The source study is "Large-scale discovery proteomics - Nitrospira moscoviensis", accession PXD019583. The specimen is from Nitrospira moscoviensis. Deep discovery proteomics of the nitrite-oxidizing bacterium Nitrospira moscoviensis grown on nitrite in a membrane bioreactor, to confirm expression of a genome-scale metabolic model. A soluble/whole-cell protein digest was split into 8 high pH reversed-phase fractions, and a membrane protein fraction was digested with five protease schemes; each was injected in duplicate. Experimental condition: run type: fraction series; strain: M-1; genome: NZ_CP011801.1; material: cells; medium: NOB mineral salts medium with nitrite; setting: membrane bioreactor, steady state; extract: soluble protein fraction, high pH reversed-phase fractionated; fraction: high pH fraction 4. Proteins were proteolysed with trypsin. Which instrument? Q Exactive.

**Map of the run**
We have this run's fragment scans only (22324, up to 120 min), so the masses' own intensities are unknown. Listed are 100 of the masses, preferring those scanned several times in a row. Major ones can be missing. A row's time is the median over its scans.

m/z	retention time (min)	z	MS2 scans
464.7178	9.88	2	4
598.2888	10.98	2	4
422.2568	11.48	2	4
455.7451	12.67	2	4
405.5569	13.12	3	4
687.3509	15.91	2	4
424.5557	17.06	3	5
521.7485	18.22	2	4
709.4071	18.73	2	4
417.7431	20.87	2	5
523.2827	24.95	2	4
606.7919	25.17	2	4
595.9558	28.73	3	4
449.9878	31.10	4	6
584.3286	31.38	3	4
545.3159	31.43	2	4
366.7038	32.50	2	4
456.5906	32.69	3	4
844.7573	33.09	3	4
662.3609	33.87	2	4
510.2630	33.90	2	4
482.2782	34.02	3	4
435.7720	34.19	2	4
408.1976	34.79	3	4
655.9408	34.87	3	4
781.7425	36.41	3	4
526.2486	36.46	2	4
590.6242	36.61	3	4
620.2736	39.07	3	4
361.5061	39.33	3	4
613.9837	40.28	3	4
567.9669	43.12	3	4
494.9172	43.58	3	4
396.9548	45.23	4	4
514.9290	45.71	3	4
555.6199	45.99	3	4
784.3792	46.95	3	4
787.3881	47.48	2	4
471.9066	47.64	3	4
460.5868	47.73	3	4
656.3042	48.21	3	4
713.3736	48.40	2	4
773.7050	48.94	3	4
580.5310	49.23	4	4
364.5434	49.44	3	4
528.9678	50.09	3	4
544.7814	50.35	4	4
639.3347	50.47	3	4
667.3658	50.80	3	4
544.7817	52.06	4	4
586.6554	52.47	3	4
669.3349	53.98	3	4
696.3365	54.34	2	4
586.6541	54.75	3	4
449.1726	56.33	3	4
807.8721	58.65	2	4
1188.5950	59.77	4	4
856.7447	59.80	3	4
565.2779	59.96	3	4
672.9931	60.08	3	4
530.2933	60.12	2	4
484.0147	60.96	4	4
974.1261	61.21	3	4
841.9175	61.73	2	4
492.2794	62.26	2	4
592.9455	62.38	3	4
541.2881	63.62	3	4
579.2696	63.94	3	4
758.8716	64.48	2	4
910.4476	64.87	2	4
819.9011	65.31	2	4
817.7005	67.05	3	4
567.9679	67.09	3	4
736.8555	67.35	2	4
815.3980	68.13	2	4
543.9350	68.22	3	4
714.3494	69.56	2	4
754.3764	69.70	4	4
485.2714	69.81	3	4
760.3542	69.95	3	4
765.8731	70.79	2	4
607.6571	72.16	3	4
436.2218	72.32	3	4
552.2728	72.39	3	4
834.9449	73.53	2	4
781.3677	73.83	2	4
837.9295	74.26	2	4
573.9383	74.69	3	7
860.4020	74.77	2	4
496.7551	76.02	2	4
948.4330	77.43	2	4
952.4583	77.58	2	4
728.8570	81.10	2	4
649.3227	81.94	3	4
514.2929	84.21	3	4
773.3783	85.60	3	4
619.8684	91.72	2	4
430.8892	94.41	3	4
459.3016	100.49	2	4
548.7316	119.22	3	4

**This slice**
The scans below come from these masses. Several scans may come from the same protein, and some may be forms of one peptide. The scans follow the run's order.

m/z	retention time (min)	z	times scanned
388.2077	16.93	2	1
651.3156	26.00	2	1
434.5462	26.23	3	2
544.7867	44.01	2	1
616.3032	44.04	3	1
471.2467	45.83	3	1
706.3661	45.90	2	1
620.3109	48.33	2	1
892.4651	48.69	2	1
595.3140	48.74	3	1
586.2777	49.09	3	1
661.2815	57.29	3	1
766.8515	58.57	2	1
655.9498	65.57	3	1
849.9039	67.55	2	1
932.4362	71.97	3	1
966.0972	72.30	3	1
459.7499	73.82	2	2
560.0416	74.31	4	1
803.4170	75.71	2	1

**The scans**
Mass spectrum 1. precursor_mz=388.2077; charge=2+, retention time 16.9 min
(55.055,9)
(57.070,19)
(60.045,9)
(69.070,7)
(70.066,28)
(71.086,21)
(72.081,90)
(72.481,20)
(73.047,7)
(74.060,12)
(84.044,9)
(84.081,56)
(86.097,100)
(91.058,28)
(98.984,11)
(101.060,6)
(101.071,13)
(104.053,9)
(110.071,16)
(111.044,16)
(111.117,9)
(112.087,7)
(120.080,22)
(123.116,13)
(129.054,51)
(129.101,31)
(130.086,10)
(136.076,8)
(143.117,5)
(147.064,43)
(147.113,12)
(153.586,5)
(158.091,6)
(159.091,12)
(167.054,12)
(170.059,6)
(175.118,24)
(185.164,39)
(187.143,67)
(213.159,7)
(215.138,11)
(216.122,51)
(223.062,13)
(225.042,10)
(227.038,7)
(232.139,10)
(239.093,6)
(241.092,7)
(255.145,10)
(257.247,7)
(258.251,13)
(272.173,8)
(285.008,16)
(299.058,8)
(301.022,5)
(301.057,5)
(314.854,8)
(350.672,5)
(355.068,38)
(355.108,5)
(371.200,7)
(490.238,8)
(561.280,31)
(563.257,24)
Top candidate: TLAMSPR, 95%
Assigned peaks: 86.097 imm L/I, 187.143 a2, 561.280 y5, 70.066 imm P, 175.118 y1, 74.060 a1, 215.138 b2, 255.145 y2-17, 60.045 imm S, 104.053 imm M, 272.173 y2, 490.238 y4, 112.087 imm R-17, 158.091 y1-17

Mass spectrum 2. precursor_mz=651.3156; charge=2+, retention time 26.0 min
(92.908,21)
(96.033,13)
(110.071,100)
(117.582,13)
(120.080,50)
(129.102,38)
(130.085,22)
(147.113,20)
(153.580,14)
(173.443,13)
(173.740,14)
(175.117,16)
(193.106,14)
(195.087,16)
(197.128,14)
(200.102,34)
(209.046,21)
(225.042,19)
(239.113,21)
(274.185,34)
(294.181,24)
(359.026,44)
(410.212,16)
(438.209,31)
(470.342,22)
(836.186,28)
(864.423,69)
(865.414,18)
Top candidate: AQTHPVEMNFK, 90%
Assigned peaks: 110.071 imm H, 864.423 y7, 120.080 imm F, 129.102 y1-18, 200.102 b2, 438.209 b4, 294.181 y2, 130.085 y1-17, 239.113 int TH, 147.113 y1, 410.212 a4, 197.128 int PV

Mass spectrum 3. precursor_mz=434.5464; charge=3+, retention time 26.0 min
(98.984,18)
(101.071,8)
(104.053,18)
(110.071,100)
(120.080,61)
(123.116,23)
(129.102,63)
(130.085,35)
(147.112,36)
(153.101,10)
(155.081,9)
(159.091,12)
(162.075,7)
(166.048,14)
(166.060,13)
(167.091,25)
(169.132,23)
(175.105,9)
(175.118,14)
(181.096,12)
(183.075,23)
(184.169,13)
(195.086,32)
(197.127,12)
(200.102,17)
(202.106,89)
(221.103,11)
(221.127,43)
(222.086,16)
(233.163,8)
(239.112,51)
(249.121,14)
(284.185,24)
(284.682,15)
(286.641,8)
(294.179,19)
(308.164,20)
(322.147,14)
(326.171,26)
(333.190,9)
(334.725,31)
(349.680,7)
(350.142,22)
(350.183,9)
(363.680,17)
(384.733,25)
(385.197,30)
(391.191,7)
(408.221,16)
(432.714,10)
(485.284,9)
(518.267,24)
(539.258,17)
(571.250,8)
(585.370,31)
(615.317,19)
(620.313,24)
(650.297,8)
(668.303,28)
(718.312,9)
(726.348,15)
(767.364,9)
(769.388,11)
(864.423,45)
Same neutral mass as scan 2, in a different charge state and at about the same time. The peaks in common include scan 2's b2, y1, y2 and y7.
Top candidate: AQTHPVEMNFK, 99%
Assigned peaks: 110.071 imm H, 129.102 y1-18, 120.080 imm F, 864.423 y7, 147.112 y1, 130.085 y1-17, 668.303 y5, 326.171 int PVE, 183.075 b2-17, 294.179 y2, 104.053 imm M, 200.102 b2, 539.258 y4, 408.221 y3, 432.714 y7^2, 767.364 y6, 650.297 y5-18, 571.250 int PVEMN, 101.071 imm Q, 391.191 y3-17

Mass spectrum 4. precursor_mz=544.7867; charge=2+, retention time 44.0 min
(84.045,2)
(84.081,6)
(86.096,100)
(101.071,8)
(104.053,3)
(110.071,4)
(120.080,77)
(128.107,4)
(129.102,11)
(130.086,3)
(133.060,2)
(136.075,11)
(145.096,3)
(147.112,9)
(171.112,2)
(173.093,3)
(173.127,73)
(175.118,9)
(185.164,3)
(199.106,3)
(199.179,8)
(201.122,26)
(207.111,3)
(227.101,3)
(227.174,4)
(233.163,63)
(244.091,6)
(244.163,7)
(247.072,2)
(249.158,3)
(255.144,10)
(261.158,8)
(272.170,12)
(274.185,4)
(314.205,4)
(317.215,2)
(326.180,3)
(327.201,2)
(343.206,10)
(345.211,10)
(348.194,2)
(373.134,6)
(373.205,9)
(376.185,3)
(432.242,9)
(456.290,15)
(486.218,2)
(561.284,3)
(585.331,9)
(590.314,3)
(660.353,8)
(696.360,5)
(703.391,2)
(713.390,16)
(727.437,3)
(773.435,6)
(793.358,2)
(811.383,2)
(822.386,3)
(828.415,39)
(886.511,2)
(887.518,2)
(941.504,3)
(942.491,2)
Top candidate: FIDQELAPR, 99%
Assigned peaks: 86.096 imm L/I, 120.080 imm F, 233.163 a2, 828.415 y7, 713.390 y6, 456.290 y4, 272.170 y2, 343.206 y3, 255.144 y2-17, 175.118 y1, 585.331 y5, 101.071 imm Q, 261.158 b2, 373.134 int DQE, 244.091 int DQ, 696.360 y6-17, 376.185 b3, 326.180 y3-17, 941.504 y8, 84.045 imm E-18, 811.383 y7-17, 486.218 int IDQE

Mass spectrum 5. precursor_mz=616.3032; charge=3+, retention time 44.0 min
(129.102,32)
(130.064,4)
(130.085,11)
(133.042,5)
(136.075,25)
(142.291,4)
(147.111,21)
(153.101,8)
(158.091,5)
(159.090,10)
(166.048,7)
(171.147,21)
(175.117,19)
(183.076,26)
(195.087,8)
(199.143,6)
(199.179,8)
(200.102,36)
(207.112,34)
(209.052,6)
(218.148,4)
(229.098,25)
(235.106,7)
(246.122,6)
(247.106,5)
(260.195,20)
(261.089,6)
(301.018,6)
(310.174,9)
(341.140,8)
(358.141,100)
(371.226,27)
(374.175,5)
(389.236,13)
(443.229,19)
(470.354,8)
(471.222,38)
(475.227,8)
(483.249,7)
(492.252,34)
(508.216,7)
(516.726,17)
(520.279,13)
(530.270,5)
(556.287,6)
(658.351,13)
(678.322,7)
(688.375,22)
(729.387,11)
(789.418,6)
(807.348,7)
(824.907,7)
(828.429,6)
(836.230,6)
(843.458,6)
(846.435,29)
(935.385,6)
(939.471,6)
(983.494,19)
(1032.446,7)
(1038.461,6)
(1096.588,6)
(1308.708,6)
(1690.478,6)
Top candidate: AQYTEGTIHGTPVPGYR, 99%
Assigned peaks: 200.102 b2, 492.252 y4, 846.435 y8, 183.076 b2-17, 136.075 imm Y, 688.375 y6, 983.494 y9, 175.117 y1, 475.227 y4-17, 678.322 b13^2, 483.249 y9-18^2, 789.418 y7, 1096.588 y10, 828.429 y8-18, 158.091 y1-17

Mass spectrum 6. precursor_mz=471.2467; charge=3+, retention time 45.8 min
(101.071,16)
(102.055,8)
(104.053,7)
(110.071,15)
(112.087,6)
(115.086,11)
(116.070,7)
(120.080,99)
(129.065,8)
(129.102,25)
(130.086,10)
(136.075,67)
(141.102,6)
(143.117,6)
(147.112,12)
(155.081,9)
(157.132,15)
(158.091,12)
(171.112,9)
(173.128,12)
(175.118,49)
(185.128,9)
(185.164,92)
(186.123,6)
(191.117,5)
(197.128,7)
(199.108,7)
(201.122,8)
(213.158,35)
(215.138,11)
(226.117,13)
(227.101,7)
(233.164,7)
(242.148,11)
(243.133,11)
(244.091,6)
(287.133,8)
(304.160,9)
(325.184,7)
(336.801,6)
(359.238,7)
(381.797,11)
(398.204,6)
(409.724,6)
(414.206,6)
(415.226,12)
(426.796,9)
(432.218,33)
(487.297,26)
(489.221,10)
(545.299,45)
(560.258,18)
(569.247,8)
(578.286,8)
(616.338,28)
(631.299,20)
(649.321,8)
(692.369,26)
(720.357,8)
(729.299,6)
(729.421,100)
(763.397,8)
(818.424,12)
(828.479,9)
Top candidate: KTNAYAAFLQER, 99%
Assigned peaks: 120.080 imm F, 136.075 imm Y, 175.118 y1, 545.299 y4, 432.218 y3, 692.369 y5, 101.071 imm Q, 158.091 y1-17, 415.226 b4, 304.160 y2, 720.357 b7, 649.321 b6, 578.286 b5, 763.397 y6, 102.055 imm E, 287.133 y2-17, 199.108 b4-18^2, 414.206 y3-18, 112.087 imm R-17, 398.204 b4-17
Apparently also in the isolation window: LVLEQALR, charge 2, m/z 471.29; its peaks: 213.158 b2, 359.238 y3, 487.297 y4, 616.338 y5, 729.421 y6

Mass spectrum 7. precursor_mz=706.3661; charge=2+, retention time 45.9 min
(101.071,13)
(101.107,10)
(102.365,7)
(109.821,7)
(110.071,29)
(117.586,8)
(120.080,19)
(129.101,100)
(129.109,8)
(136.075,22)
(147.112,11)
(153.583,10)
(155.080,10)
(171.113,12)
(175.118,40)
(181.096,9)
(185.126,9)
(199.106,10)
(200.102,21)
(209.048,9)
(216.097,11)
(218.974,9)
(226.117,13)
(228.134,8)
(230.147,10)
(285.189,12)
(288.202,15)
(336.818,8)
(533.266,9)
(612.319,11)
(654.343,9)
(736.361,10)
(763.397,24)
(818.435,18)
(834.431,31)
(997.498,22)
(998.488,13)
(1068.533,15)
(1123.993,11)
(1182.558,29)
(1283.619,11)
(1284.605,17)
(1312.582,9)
Top candidate: KTNAYAAFLQER, 99%
Assigned peaks: 175.118 y1, 834.431 y7, 763.397 y6, 997.498 y8, 136.075 imm Y, 120.080 imm F, 1068.533 y9, 101.071 imm Q, 1283.619 y11, 101.107 a1, 230.147 b2

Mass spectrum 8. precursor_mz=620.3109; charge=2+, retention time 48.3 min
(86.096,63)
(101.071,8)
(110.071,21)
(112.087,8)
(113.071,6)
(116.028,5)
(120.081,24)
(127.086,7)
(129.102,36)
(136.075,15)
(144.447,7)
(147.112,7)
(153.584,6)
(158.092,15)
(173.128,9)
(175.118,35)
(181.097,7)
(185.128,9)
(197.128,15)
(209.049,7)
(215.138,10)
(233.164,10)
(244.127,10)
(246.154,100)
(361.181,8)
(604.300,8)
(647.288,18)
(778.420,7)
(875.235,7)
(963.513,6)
Top candidate: none found

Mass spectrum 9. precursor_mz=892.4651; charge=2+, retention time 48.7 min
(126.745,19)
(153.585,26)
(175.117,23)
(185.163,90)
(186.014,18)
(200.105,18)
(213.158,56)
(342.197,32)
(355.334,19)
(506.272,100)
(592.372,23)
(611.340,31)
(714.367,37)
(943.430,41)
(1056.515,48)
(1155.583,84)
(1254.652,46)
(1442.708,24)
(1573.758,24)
Top candidate: LVESTVVLNDAHPAYR, 99%
Assigned peaks: 506.272 y4, 185.163 a2, 1155.583 y10, 213.158 b2, 1056.515 y9, 1254.652 y11, 943.430 y8, 714.367 y6, 342.197 b3, 611.340 b6-18, 1442.708 y13, 175.117 y1

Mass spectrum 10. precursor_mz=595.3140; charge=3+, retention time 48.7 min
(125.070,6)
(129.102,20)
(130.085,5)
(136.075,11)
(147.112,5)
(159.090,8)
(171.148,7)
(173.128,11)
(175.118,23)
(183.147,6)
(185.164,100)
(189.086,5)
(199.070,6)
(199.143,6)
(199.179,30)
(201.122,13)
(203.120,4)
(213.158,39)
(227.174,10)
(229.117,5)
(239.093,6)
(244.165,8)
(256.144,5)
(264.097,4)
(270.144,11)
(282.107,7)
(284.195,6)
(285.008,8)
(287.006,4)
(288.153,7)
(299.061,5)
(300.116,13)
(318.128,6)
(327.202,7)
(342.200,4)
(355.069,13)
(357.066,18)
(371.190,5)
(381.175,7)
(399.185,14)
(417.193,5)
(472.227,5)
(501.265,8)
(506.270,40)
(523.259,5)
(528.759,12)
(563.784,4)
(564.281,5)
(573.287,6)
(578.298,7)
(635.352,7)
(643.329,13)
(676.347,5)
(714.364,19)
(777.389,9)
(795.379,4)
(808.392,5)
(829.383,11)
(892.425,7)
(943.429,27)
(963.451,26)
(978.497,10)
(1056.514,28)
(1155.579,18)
The same neutral mass as scan 9, at another charge and at about the same time. Shared peaks include scan 9's b2, b3, y1, y4, y6, y8, y9 and y10.
Top candidate: LVESTVVLNDAHPAYR, 99%
Assigned peaks: 185.164 a2, 506.270 y4, 213.158 b2, 1056.514 y9, 943.429 y8, 175.118 y1, 714.364 y6, 1155.579 y10, 300.116 int EST-18, 201.122 int TV, 643.329 y5, 528.759 y9^2, 270.144 int STV-18, 829.383 y7, 136.075 imm Y, 173.128 int TV-28, 777.389 y14-18^2, 288.153 int STV, 578.298 y10^2, 327.202 int VLN, 171.148 int VV-28, 318.128 int EST, 199.143 int VV, 417.193 int VEST, 229.117 int VE, 472.227 y8^2, 189.086 int ST, 342.200 b3

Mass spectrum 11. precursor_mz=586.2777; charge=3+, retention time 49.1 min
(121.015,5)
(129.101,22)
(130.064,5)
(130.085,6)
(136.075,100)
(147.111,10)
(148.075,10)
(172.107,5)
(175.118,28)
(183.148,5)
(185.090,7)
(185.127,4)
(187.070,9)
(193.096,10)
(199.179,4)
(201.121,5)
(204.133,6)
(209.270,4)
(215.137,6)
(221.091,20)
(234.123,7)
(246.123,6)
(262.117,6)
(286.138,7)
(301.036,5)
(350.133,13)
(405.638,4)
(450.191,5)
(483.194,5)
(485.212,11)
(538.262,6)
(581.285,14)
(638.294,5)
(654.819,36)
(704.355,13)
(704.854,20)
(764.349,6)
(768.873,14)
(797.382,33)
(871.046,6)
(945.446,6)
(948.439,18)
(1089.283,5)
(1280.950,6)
Top candidate: YGEVFGRPSPEAYER, 99%
Assigned peaks: 136.075 imm Y, 654.819 y11^2, 797.382 y14^2, 175.118 y1, 704.854 y12^2 M+1, 221.091 b2, 948.439 y8, 768.873 y13^2, 581.285 y10^2, 704.355 y12^2, 350.133 b3, 193.096 a2, 187.070 int GE, 185.090 int PS, 286.138 int GEV, 538.262 y4, 764.349 y6, 450.191 y3-17

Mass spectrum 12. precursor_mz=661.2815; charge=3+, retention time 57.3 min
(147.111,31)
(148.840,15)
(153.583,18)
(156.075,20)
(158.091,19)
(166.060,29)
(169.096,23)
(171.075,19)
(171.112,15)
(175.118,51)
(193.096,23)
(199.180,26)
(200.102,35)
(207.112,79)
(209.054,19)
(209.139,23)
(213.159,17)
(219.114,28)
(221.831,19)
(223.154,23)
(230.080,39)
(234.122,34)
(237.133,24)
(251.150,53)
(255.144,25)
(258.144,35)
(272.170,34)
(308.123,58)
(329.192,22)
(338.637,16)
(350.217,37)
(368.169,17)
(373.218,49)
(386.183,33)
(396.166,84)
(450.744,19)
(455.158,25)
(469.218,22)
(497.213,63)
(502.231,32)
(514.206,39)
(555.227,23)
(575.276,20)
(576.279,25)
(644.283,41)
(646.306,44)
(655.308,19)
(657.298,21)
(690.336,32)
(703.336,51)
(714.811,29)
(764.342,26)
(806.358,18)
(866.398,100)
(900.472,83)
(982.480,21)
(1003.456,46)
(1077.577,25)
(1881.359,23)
Top candidate: SGYM[Oxidation]VDYFHYQSDTPR, 99%
Assigned peaks: 866.398 y7, 308.123 b3, 175.118 y1, 703.336 y6, 373.218 y3, 1003.456 y8, 272.170 y2, 502.231 y8^2, 714.811 y11^2, 764.342 y12^2, 255.144 y2-17, 455.158 b4, 657.298 y10^2, 575.276 y5, 158.091 y1-17

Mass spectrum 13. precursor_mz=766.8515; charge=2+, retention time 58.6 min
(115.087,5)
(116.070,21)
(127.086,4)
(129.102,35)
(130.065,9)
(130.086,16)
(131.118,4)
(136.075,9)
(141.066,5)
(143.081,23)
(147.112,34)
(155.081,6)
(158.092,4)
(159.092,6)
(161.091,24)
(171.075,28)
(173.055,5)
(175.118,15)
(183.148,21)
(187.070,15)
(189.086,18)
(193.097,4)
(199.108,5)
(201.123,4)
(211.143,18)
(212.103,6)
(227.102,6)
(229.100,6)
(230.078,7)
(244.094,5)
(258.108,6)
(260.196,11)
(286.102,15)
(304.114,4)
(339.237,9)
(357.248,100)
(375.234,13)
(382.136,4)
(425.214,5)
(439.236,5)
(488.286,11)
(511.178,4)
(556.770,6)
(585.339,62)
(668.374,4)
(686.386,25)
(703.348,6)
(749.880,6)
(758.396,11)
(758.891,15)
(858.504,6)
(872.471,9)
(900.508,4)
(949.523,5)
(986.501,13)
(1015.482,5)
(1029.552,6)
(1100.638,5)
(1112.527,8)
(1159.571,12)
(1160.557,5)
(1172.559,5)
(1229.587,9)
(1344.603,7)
Top candidate: STDGGENWTPMPLK, 99%
Assigned peaks: 357.248 y3, 585.339 y5, 129.102 y1-18, 147.112 y1, 171.075 b2-18, 686.386 y6, 161.091 a2, 183.148 int PL-28, 189.086 b2, 211.143 int PL, 130.086 y1-17, 187.070 int GE, 286.102 b3-18, 986.501 y8, 260.196 y2, 488.286 y4, 1229.587 y11, 872.471 y7, 339.237 y3-18, 230.078 int DGG, 1344.603 y12, 229.100 int PM, 159.092 imm W, 439.236 int PMPL, 1172.559 y10, 199.108 int TP, 173.055 int DG, 304.114 b3, 668.374 y6-18

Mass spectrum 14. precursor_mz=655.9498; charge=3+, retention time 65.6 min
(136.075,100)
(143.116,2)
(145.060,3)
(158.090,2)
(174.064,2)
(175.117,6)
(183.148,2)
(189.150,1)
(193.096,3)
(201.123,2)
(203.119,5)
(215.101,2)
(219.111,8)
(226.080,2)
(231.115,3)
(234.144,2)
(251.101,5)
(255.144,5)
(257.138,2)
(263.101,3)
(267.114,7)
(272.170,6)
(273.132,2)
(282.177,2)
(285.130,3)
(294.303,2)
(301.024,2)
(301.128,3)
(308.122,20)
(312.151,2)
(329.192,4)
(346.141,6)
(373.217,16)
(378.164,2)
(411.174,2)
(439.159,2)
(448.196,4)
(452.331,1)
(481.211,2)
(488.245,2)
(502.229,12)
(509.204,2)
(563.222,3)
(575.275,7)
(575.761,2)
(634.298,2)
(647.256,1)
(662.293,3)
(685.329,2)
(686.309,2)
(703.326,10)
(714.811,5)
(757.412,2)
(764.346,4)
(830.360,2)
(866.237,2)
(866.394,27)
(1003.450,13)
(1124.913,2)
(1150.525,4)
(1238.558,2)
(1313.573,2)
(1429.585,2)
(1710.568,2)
Against scan 12, the neutral mass is about 16.00 Da lighter. The peaks in common include that scan's y3, y5, y6, y7, y8, y8^2, y11^2 and y12^2. Shifted by that mass: that scan's b4 to 439.159.
Top candidate: SGYMVDYFHYQSDTPR, 99%
Assigned peaks: 136.075 imm Y, 866.394 y7, 308.122 b3, 373.217 y3, 1003.450 y8, 502.229 y8^2, 703.326 y6, 575.275 y5, 175.117 y1, 272.170 y2, 346.141 int MVD, 203.119 int MV-28, 255.144 y2-17, 714.811 y11^2, 1150.525 y9, 764.346 y12^2, 448.196 int YFH, 563.222 int DYFH, 285.130 int FH, 301.128 int HY, 231.115 int MV, 145.060 b2, 686.309 y6-17, 575.761 y9^2, 257.138 int FH-28, 273.132 int HY-28, 378.164 int VDY, 509.204 int YMVD, 1313.573 y10, 439.159 b4, 488.245 y4, 215.101 int VD, 685.329 y6-18, 158.090 y1-17

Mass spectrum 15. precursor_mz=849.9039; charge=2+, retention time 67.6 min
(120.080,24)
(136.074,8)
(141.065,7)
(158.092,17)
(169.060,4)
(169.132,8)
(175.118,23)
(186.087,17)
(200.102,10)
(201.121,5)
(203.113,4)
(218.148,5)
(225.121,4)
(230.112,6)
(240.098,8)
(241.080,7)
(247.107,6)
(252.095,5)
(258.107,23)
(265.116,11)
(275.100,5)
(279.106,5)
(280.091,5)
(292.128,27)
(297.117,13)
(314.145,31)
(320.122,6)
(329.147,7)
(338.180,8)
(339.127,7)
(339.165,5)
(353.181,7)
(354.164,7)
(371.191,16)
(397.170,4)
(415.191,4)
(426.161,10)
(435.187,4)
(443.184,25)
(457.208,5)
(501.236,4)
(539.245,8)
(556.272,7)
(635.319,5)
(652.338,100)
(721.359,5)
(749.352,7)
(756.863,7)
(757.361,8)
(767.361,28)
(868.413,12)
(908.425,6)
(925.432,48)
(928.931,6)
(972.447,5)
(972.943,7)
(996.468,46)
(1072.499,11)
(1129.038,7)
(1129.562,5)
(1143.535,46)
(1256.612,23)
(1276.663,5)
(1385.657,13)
Top candidate: NAQELFAGTN[Deamidated]GSGLYR, 99%
Assigned peaks: 652.338 y6, 925.432 y9, 996.468 y10, 1143.535 y11, 314.145 b3, 767.361 y7, 443.184 b4, 120.080 imm F, 258.107 int QE, 175.118 y1, 1256.612 y12, 158.092 a2, 186.087 b2, 371.191 int QEL, 297.117 b3-17, 1385.657 y13, 868.413 y8, 200.102 int AQ, 426.161 b4-17, 757.361 y14^2, 136.074 imm Y, 539.245 b5-17, 338.180 y2, 240.098 int QE-18, 353.181 int QEL-18, 556.272 b5, 749.352 y7-18, 230.112 int AGT, 415.191 a4, 169.060 b2-17

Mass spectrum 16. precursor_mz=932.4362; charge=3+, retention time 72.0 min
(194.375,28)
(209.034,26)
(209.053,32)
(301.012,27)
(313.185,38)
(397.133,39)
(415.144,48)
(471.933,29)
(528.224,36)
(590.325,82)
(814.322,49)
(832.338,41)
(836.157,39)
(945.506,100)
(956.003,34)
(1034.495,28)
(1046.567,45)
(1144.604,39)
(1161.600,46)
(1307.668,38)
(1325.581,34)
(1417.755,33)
Top candidate: QSTDLDGDPTTANATFNTGNAIAATATR, 60%; else something unlisted, 40%
Assigned peaks: 945.506 y10, 590.325 y6, 814.322 b8-18, 415.144 b4-17, 1046.567 y11, 832.338 b8, 1307.668 y13, 528.224 b5-17

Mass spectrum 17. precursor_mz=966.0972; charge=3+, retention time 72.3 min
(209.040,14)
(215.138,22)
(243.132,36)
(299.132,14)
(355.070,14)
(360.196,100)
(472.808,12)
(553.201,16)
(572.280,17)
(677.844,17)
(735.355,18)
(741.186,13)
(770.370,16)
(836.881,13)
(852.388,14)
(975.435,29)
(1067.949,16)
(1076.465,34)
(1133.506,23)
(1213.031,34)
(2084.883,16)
Top candidate: LETQC[Carbamidomethyl]ISDMFSDDRNTVNPTPN[Deamidated]GQR, 90%
Assigned peaks: 360.196 y3, 243.132 b2, 1213.031 y21^2, 1076.465 y19^2, 975.435 y17^2, 215.138 a2, 735.355 y13^2, 677.844 y12^2, 572.280 y5, 1067.949 y19-17^2, 770.370 y7

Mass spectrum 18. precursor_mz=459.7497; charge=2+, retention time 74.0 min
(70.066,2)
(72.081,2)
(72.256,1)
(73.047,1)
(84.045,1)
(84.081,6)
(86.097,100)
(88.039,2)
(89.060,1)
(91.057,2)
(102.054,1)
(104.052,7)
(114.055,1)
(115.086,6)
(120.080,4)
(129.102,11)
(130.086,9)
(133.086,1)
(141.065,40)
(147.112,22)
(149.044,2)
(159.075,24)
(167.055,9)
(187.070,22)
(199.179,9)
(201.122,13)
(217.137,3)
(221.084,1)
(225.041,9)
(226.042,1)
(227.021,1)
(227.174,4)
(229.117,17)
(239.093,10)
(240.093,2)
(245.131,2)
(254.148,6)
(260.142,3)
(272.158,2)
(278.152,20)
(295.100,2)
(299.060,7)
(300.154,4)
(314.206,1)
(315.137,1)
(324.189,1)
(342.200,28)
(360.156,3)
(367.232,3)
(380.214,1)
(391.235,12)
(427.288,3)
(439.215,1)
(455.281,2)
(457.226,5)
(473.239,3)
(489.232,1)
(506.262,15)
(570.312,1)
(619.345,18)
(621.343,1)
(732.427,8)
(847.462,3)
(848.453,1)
Top candidate: ADLLDLMK, 99%
Assigned peaks: 86.097 imm L/I, 342.200 int DLL, 159.075 a2, 187.070 b2, 147.112 y1, 278.152 y2, 619.345 y5, 229.117 int DL, 506.262 y4, 201.122 int DL-28, 391.235 y3, 129.102 y1-18, 199.179 int LL-28, 130.086 y1-17, 732.427 y6, 104.052 imm M, 84.081 imm K-17, 457.226 int DLLD, 227.174 int LL, 300.154 b3, 847.462 y7, 217.137 int LM-28, 473.239 int LDLM, 360.156 int DLM, 260.142 y2-18, 455.281 int LLDL, 272.158 a3, 245.131 int LM, 88.039 imm D, 489.232 y4-17

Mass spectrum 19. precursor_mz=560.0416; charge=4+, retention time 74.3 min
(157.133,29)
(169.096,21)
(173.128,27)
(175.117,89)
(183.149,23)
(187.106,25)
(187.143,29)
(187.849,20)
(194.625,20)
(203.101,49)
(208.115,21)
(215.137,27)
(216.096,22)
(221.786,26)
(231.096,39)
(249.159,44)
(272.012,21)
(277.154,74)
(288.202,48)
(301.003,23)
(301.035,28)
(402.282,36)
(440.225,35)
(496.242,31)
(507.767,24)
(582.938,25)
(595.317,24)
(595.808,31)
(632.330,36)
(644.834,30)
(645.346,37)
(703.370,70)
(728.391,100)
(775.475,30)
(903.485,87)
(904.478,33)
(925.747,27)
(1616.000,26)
Top candidate: TESTLSNTLVSAQSLADDVKR selected as M+2, 90%
Assigned peaks: 175.117 y1, 903.485 y8, 703.370 y6, 203.101 a2, 231.096 b2, 632.330 y5, 402.282 y3, 644.834 y12^2, 507.767 y9-17^2, 595.317 y11^2

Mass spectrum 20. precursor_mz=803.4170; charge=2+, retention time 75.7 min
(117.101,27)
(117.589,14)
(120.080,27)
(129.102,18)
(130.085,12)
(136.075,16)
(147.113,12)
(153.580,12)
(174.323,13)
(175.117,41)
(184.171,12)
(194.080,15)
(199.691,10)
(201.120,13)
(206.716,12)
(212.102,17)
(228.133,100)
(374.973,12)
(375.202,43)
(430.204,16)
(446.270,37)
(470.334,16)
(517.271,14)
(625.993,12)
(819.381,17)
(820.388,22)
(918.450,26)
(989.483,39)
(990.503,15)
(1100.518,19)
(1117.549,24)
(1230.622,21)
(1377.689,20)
Top candidate: VQFLQAVEEDGTLR selected as M+1, 99%
Assigned peaks: 228.133 b2, 375.202 b3, 175.117 y1, 989.483 y9, 446.270 y4, 120.080 imm F, 918.450 y8, 1117.549 y10, 820.388 y7 M+1, 1230.622 y11, 1377.689 y12, 1100.518 y10-17, 819.381 y7, 517.271 int QFLQ

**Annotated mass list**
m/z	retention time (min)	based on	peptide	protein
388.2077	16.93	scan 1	TLAMSPR	BNR repeat protein (A0A0K2G7F3)
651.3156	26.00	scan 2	AQTHPVEMNFK	zwf1
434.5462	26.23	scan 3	AQTHPVEMNFK	zwf1
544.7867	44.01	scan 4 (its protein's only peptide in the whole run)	FIDQELAPR	Putative Glycosyl hydrolase, family 13 (A0A0K2G926) (rests on one peptide)
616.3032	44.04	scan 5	AQYTEGTIHGTPVPGYR	zwf1
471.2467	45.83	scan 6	KTNAYAAFLQER	fecA
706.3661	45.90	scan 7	KTNAYAAFLQER	fecA
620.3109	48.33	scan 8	unknown	-
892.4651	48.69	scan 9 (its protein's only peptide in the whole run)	LVESTVVLNDAHPAYR	Uncharacterized protein (A0A0K2G7W3) (rests on one peptide)
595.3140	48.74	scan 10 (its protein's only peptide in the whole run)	LVESTVVLNDAHPAYR	Uncharacterized protein (A0A0K2G7W3) (rests on one peptide)
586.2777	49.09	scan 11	YGEVFGRPSPEAYER	zwf1
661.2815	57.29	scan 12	SGYM[Oxidation]VDYFHYQSDTPR	fecA
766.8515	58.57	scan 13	STDGGENWTPMPLK	BNR repeat protein (A0A0K2G7F3)
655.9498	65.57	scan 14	SGYMVDYFHYQSDTPR	fecA
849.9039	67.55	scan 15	NAQELFAGTN[Deamidated]GSGLYR	BNR repeat protein (A0A0K2G7F3)
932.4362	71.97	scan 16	QSTDLDGDPTTANATFNTGNAIAATATR (uncertain)	fecA, if the peptide is right
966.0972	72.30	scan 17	LETQC[Carbamidomethyl]ISDMFSDDRNTVNPTPN[Deamidated]GQR	fecA
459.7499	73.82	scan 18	ADLLDLMK	fecA
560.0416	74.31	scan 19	TESTLSNTLVSAQSLADDVKR selected as M+2	Putative Cell division protein DivIVA (A0A0K2G888)
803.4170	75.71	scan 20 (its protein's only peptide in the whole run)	VQFLQAVEEDGTLR selected as M+1	Putative Glycosyl hydrolase, family 13 (A0A0K2G926) (rests on one peptide)

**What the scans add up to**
- Scans 1, 13 and 15: 3 peptides of BNR repeat protein (NITMOv2_0429, A0A0K2G7F3). These scans cover residues 308-344 of its 352 residues.
- Scans 2, 3, 5 and 11: 3 peptides of Glucose-6-phosphate 1-dehydrogenase (zwf1, A0A0K2GB65). These scans cover residues 311-327 and 421-446 of its 514 residues.
- Scans 4 and 20: 2 peptides of Putative Glycosyl hydrolase, family 13 (NITMOv2_1021, A0A0K2G926). These scans cover residues 11-19 and 22-35 of its 226 residues.
- Scans 6, 7, 12, 14, 17 and 18: 4 peptides of Iron(III) dicitrate transport protein FecA (fecA, A0A0K2G9R9). These scans cover residues 261-276, 482-493, 643-650 and 726-750 of its 810 residues. Scan 16 may belong here too.